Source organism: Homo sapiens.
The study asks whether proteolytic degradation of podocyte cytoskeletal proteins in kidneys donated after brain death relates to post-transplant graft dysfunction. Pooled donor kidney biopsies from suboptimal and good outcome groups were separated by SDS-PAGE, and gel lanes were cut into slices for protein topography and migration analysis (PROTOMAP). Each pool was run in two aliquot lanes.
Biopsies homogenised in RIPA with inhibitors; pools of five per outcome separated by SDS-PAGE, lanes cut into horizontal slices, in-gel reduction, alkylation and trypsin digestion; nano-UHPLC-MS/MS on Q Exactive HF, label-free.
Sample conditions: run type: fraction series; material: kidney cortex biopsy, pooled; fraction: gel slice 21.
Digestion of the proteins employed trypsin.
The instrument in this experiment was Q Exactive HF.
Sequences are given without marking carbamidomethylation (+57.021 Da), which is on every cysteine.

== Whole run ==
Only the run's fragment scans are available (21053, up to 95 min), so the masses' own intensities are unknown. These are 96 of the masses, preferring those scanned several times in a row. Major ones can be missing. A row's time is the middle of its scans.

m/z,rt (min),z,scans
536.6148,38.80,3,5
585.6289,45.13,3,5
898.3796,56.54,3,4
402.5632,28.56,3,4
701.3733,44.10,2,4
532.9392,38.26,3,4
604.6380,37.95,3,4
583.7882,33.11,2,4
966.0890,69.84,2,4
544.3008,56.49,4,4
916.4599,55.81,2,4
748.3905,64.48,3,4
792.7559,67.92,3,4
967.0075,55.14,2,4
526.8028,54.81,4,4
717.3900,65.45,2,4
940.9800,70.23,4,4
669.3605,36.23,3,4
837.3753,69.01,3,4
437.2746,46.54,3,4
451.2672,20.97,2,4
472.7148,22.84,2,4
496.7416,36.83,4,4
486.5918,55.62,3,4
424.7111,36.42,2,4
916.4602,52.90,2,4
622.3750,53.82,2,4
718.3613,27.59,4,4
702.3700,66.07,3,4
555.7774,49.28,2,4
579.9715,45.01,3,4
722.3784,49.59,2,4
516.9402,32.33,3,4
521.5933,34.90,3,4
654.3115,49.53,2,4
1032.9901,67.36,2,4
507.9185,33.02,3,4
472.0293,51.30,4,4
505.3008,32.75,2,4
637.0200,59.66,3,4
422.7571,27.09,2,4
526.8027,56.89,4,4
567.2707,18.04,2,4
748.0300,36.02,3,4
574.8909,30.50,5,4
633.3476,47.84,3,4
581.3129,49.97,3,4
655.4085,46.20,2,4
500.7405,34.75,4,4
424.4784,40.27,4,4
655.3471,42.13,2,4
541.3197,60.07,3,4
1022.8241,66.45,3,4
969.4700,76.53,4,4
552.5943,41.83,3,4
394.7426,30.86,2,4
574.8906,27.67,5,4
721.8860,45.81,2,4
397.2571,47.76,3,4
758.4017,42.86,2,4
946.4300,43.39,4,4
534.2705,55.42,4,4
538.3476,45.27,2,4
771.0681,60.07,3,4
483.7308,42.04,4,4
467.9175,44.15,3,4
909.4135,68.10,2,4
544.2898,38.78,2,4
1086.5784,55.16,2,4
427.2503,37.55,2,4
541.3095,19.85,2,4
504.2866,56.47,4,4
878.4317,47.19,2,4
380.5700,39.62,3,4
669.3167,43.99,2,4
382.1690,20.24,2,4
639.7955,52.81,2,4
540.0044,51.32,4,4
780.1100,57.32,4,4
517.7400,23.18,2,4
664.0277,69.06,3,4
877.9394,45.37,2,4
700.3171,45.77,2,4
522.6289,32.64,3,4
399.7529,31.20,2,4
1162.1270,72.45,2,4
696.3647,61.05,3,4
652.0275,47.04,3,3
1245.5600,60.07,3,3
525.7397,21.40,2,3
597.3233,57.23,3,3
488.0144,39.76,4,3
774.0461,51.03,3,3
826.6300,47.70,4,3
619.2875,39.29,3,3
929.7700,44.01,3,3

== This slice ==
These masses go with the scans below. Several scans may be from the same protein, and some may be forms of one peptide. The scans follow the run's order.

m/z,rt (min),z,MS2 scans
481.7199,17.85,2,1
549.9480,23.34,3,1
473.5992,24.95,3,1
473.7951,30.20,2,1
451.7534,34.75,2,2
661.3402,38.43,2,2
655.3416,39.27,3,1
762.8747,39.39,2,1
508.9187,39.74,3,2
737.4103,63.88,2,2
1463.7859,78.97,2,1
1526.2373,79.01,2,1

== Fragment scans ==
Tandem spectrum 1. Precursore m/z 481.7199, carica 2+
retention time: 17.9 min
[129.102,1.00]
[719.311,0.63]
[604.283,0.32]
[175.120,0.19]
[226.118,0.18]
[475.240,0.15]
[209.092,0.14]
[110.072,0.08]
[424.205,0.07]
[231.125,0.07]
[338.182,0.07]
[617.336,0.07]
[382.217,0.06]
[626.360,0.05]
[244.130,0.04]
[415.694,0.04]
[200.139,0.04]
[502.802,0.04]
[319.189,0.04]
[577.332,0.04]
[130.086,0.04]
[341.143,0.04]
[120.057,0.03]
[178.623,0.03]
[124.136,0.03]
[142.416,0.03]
Top candidate: DKDEHYR (very strong, 99%)
Protein: Uncharacterized protein C6orf136 (C6orf136, Q5SQH8)
Ions assigned: 719.311 -> y5+ | 604.283 -> y4+ | 175.120 -> y1+ | 226.118 -> b2-H2O+ | 475.240 -> y3+ | 110.072 -> immonium H | 424.205 -> y6++ | 338.182 -> y2+ | 244.130 -> b2+ | 415.694 -> y6-NH3++ | 341.143 -> b3-H2O+

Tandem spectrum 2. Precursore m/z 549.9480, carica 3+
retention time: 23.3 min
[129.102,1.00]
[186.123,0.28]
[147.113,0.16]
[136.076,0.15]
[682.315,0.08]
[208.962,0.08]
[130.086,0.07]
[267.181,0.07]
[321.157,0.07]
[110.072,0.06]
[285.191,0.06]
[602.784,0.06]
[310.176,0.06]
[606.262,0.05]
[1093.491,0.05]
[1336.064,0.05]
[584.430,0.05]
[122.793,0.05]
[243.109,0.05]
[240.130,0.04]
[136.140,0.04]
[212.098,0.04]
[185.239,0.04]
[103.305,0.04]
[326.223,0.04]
Top candidate: GKVAAQCSHAAVSAYK (strong, 90%)
Protein: Peptidyl-tRNA hydrolase 2, mitochondrial (PTRH2, Q9Y3E5)
Ions assigned: 129.102 -> y1-H2O+ | 186.123 -> b2+ | 147.113 -> y1+ | 136.076 -> immonium Y | 130.086 -> y1-NH3+ | 267.181 -> b3-H2O+ | 110.072 -> immonium H | 285.191 -> b3+ | 310.176 -> y2+

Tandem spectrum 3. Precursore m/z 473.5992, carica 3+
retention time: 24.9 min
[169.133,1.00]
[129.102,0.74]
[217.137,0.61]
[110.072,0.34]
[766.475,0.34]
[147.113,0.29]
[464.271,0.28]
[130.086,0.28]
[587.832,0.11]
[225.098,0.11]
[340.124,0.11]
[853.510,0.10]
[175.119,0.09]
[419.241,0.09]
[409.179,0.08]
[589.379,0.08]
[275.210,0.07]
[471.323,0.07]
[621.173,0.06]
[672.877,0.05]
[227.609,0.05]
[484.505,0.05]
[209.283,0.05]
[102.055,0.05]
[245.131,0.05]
Top candidate: LMPSHSPPTPVKK (very strong, 99%)
Protein: Uncharacterized protein C6orf136 (C6orf136, Q5SQH8)
Ions assigned: 129.102 -> y1-H2O+ | 217.137 -> a2+ | 110.072 -> immonium H | 766.475 -> y7+ | 147.113 -> y1+ | 130.086 -> y1-NH3+ | 587.832 -> y11++ | 225.098 -> SH internal | 853.510 -> y8+ | 409.179 -> PSHS internal | 275.210 -> y2+ | 471.323 -> y4+ | 245.131 -> b2+

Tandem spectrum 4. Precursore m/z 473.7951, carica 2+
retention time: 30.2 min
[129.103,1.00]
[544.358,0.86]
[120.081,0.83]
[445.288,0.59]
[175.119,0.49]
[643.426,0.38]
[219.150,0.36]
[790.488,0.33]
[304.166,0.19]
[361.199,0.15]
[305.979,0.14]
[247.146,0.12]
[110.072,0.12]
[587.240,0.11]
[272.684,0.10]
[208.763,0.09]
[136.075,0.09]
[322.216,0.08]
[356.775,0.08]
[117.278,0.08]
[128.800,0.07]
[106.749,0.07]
Top candidate: GVFVVAAKR (very strong, 99%)
Protein: 3-ketoacyl-CoA thiolase, mitochondrial (ACAA2, P42765)
Ions assigned: 129.103 -> a2+ | 544.358 -> y5+ | 120.081 -> immonium F | 445.288 -> y4+ | 175.119 -> y1+ | 643.426 -> y6+ | 219.150 -> VF-CO internal | 790.488 -> y7+ | 304.166 -> b3+ | 247.146 -> VF internal | 272.684 -> y5++ | 322.216 -> y6++

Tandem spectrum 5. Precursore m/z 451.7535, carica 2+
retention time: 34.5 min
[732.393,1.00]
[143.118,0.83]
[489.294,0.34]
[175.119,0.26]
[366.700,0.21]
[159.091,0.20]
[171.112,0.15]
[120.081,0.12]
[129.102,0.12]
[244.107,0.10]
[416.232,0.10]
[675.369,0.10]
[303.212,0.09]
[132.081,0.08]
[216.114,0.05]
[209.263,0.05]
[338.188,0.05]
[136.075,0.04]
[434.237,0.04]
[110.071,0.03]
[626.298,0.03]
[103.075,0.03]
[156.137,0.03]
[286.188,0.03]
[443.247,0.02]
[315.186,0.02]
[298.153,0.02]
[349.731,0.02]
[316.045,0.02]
Top candidate: AVGWWKR (very strong, 99%)
Protein: ADP-ribosylation factor-like protein 6-interacting protein 1 (ARL6IP1, Q15041)
Ions assigned: 732.393 -> y5+ | 143.118 -> a2+ | 489.294 -> y3+ | 175.119 -> y1+ | 366.700 -> y5++ | 159.091 -> immonium W | 171.112 -> b2+ | 244.107 -> GW internal | 416.232 -> y6++ | 675.369 -> y4+ | 303.212 -> y2+ | 216.114 -> GW-CO internal | 338.188 -> y4++ | 286.188 -> y2-NH3+ | 443.247 -> precursor-NH3++

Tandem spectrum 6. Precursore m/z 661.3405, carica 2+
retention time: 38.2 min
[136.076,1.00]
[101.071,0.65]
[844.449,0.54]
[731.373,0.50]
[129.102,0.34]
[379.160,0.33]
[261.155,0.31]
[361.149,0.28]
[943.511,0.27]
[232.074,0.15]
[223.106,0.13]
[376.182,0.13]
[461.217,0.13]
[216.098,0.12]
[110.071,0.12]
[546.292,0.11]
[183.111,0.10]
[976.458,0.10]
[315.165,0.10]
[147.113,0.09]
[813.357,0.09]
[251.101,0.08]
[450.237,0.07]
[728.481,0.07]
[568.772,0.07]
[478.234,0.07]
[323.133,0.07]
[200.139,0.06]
Top candidate: YSQVLANGLDNK (very strong, 99%)
Protein: Small ribosomal subunit protein uS13 (RPS18, P62269)
Ions assigned: 136.076 -> immonium Y | 101.071 -> immonium Q | 844.449 -> y8+ | 731.373 -> y7+ | 129.102 -> y1-H2O+ | 379.160 -> b3+ | 261.155 -> y2+ | 361.149 -> b3-H2O+ | 943.511 -> y9+ | 223.106 -> a2+ | 376.182 -> y3+ | 216.098 -> SQ internal | 546.292 -> y5+ | 315.165 -> SQV internal | 147.113 -> y1+ | 251.101 -> b2+ | 450.237 -> a4+ | 478.234 -> b4+

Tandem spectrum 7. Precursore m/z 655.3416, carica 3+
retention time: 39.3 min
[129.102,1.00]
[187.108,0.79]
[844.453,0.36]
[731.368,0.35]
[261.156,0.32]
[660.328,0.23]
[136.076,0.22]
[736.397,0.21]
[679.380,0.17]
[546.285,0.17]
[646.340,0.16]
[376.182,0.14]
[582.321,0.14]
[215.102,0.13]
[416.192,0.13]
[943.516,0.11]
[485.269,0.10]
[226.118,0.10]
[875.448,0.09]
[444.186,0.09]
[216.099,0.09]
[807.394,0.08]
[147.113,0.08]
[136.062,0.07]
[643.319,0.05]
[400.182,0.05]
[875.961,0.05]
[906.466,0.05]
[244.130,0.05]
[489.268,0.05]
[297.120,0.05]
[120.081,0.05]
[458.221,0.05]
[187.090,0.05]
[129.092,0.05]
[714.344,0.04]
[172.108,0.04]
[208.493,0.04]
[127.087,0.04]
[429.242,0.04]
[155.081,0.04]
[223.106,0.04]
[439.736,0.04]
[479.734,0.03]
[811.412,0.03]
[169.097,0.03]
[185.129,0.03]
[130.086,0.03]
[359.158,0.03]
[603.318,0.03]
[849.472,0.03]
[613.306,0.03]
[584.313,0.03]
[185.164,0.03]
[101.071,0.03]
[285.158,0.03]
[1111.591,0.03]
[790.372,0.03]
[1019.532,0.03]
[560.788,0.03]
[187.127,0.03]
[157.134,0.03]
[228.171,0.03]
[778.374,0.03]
Compared with scan 6, the neutral mass is about 642.34 Da heavier. The peaks in common include that scan's y1+, y2+, y3+, y5+, y7+, y8+ and y9+.
Top candidate: DVKDGKYSQVLANGLDNK (very strong, 99%)
Protein: Small ribosomal subunit protein uS13 (RPS18, P62269)
Ions assigned: 129.102 -> y1-H2O+ | 187.108 -> a2+ | 844.453 -> y8+ | 731.368 -> y7+ | 261.156 -> y2+ | 660.328 -> y6+ | 136.076 -> immonium Y | 546.285 -> y5+ | 376.182 -> y3+ | 215.102 -> b2+ | 943.516 -> y9+ | 875.448 -> y16++ | 216.099 -> SQ internal | 147.113 -> y1+ | 400.182 -> NGLD internal | 244.130 -> y2-NH3+ | 489.268 -> y4+ | 458.221 -> b4+ | 714.344 -> y7-NH3+ | 429.242 -> KDGK internal | 811.412 -> y15++ | 185.129 -> LA internal | 130.086 -> y1-NH3+ | 359.158 -> y3-NH3+ | 101.071 -> immonium Q | 285.158 -> NGL internal | 560.788 -> b10++ | 157.134 -> LA-CO internal | 228.171 -> VK internal
Likely also present: QAGGFLGPPPPSGK, charge 2, m/z 655.35; its peaks: 485.269 -> y5+ | 582.321 -> y6+ | 679.380 -> y7+ | 736.397 -> y8+ | 1019.532 -> b11+

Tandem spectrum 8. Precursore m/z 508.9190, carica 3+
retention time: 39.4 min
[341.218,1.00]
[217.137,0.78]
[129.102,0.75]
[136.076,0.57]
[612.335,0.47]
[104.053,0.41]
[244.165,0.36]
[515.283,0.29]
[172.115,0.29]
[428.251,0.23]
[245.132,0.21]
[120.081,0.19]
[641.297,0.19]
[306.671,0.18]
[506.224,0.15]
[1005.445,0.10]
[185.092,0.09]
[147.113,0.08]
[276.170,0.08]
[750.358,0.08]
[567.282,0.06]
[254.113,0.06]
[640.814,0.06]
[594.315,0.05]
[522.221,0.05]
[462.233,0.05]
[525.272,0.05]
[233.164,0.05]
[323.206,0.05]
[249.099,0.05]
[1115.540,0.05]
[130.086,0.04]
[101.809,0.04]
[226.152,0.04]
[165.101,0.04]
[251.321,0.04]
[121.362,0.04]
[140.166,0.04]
Top candidate: MLFKDDYPSSPPK (very strong, 99%)
Protein: SUMO-conjugating enzyme UBC9 (UBE2I, P63279)
Ions assigned: 341.218 -> y3+ | 217.137 -> a2+ | 129.102 -> y1-H2O+ | 136.076 -> immonium Y | 612.335 -> y6+ | 104.053 -> immonium M | 244.165 -> y2+ | 515.283 -> y5+ | 428.251 -> y4+ | 245.132 -> b2+ | 120.081 -> immonium F | 641.297 -> b11++ | 306.671 -> y6++ | 506.224 -> FKDD internal | 1005.445 -> y9+ | 185.092 -> PS internal | 147.113 -> y1+ | 276.170 -> FK internal | 750.358 -> b6+ | 567.282 -> y10++ | 640.814 -> y11++ | 522.221 -> KDDY internal | 323.206 -> y3-H2O+ | 1115.540 -> y10-H2O+ | 130.086 -> y1-NH3+

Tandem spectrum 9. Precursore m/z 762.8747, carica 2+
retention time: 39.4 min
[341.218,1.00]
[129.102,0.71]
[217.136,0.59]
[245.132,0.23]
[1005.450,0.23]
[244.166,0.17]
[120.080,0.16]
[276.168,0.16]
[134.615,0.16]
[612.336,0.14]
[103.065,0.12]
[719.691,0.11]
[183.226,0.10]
Same neutral mass as scan 8, at another charge and at about the same time. The peaks in common include scan 8's b2+, y2+, y3+, y6+ and y9+.
Top candidate: MLFKDDYPSSPPK (strong, 90%)
Protein: SUMO-conjugating enzyme UBC9 (UBE2I, P63279)
Ions assigned: 341.218 -> y3+ | 129.102 -> y1-H2O+ | 217.136 -> a2+ | 245.132 -> b2+ | 1005.450 -> y9+ | 244.166 -> y2+ | 120.080 -> immonium F | 612.336 -> y6+

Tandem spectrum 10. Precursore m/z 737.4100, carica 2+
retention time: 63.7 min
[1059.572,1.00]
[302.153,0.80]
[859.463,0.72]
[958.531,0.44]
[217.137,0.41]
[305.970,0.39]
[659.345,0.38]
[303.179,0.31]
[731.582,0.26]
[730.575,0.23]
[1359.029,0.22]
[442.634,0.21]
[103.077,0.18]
Top candidate: MLGLTVSLIQDAGR (strong, 90%)
Protein: Peptidyl-tRNA hydrolase 2, mitochondrial (PTRH2, Q9Y3E5)
Ions assigned: 1059.572 -> y10+ | 302.153 -> b3+ | 859.463 -> y8+ | 958.531 -> y9+ | 217.137 -> a2+ | 659.345 -> y6+ | 303.179 -> y3+

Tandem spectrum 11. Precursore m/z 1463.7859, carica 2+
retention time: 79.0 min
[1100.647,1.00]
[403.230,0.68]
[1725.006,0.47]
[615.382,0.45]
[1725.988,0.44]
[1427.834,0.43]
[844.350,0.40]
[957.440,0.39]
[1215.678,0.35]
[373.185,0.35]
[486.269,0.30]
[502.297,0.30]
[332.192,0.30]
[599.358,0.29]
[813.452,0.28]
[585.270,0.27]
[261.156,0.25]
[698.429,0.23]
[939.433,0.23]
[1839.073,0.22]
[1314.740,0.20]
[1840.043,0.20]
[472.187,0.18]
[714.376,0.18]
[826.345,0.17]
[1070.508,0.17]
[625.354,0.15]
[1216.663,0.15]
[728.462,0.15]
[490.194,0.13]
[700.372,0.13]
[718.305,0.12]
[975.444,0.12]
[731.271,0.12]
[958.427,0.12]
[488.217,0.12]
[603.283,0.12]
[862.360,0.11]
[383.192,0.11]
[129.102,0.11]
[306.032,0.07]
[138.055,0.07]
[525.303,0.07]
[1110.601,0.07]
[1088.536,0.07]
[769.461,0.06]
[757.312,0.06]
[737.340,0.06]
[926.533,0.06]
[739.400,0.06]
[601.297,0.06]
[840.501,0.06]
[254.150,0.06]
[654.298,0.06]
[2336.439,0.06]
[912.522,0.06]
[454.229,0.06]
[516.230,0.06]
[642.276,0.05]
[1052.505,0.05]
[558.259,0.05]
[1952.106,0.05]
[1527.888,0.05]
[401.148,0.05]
Top candidate: AMEGTIDGSLINPTVIVDPFQILVAANK (very strong, 99%)
Protein: EKC/KEOPS complex subunit TPRKB (TPRKB, Q9Y3C4)
Ions assigned: 1100.647 -> y10+ | 403.230 -> y4+ | 1725.006 -> y16+ | 615.382 -> y6+ | 1427.834 -> y13+ | 844.350 -> b9-H2O+ | 957.440 -> b10-H2O+ | 1215.678 -> y11+ | 373.185 -> PFQ internal | 486.269 -> PFQI internal | 502.297 -> y5+ | 332.192 -> y3+ | 599.358 -> PFQIL internal | 585.270 -> b6-H2O+ | 261.156 -> y2+ | 1839.073 -> y17+ | 1314.740 -> y12+ | 472.187 -> b5-H2O+ | 1070.508 -> b11-H2O+ | 625.354 -> PTVIVD internal | 728.462 -> y7+ | 490.194 -> b5+ | 718.305 -> b7+ | 975.444 -> b10+ | 488.217 -> DPFQ internal | 603.283 -> b6+ | 862.360 -> b9+ | 129.102 -> y1-H2O+ | 1088.536 -> b11+ | 757.312 -> b8-H2O+ | 1952.106 -> y18+

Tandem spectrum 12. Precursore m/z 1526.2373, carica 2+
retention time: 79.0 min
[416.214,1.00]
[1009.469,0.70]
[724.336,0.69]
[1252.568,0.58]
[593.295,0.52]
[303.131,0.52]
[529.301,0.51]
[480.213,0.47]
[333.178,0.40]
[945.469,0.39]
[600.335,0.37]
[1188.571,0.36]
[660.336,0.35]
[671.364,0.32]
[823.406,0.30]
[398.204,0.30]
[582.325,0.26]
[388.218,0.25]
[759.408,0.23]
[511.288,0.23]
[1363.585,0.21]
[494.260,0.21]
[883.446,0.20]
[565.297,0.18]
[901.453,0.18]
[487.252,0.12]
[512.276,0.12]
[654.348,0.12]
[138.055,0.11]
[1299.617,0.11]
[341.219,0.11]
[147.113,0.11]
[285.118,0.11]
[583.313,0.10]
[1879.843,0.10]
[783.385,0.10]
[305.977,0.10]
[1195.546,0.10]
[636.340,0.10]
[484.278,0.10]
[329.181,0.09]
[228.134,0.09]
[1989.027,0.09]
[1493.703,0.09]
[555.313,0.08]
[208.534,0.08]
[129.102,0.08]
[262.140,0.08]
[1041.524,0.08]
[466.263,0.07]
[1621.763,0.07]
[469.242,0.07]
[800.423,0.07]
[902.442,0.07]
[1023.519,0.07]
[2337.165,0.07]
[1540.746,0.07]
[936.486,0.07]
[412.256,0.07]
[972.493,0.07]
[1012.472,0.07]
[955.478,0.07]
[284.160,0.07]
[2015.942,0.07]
Top candidate: STNLLAAETASLEEQLQGWGEVMLM(+15.99)ADK (very strong, 99%)
Protein: ADP-ribosylation factor-like protein 6-interacting protein 1 (ARL6IP1, Q15041)
Ions assigned: 416.214 -> b4+ | 1009.469 -> y9+ | 724.336 -> y6+ | 1252.568 -> y11+ | 593.295 -> y5+ | 303.131 -> b3+ | 529.301 -> b5+ | 480.213 -> y4+ | 333.178 -> y3+ | 945.469 -> y9-CH4SO+ | 600.335 -> b6+ | 1188.571 -> y11-CH4SO+ | 660.336 -> y6-CH4SO+ | 671.364 -> b7+ | 823.406 -> y7+ | 398.204 -> b4-H2O+ | 582.325 -> b6-H2O+ | 388.218 -> a4+ | 759.408 -> y7-CH4SO+ | 511.288 -> b5-H2O+ | 1363.585 -> y12-NH3+ | 883.446 -> b9-H2O+ | 901.453 -> b9+ | 512.276 -> b5-NH3+ | 654.348 -> b7-NH3+ | 341.219 -> NLL internal | 147.113 -> y1+ | 285.118 -> b3-H2O+ | 583.313 -> b6-NH3+ | 1879.843 -> y16+ | 783.385 -> b8-NH3+ | 1195.546 -> y10+ | 329.181 -> TNL internal | 228.134 -> NL internal | 1493.703 -> y13+ | 129.102 -> y1-H2O+ | 262.140 -> y2+ | 1041.524 -> b11-H2O+ | 1621.763 -> y14+ | 800.423 -> b8+ | 1540.746 -> b15-H2O+ | 412.256 -> NLLA internal | 972.493 -> b10+ | 955.478 -> b10-NH3+

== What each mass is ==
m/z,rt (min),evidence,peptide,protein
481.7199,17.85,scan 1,DKDEHYR,C6orf136
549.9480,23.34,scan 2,GKVAAQCSHAAVSAYK,PTRH2
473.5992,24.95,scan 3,LMPSHSPPTPVKK,C6orf136
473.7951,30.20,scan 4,GVFVVAAKR,ACAA2
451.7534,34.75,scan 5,AVGWWKR,ARL6IP1
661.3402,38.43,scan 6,YSQVLANGLDNK,RPS18
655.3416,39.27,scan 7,DVKDGKYSQVLANGLDNK,RPS18
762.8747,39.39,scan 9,MLFKDDYPSSPPK,UBE2I
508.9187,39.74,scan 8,MLFKDDYPSSPPK,UBE2I
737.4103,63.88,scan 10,MLGLTVSLIQDAGR,PTRH2
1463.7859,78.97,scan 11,AMEGTIDGSLINPTVIVDPFQILVAANK,TPRKB
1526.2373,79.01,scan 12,STNLLAAETASLEEQLQGWGEVMLM(+15.99)ADK,ARL6IP1

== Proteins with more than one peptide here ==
- Scans 1 and 3: 2 peptides of Uncharacterized protein C6orf136 (C6orf136, Q5SQH8). These scans cover residues 249-255 and 279-291 of its 315 residues.
- Scans 2 and 10: 2 peptides of Peptidyl-tRNA hydrolase 2, mitochondrial (PTRH2, Q9Y3E5). These scans cover residues 80-95 and 135-148 of its 179 residues.
- Scans 5 and 12: 2 peptides of ADP-ribosylation factor-like protein 6-interacting protein 1 (ARL6IP1, Q15041). These scans cover residues 8-35 and 119-125 of its 203 residues.
- Scans 6 and 7: 2 peptides of Small ribosomal subunit protein uS13 (RPS18, P62269). These scans cover residues 89-106 of its 152 residues.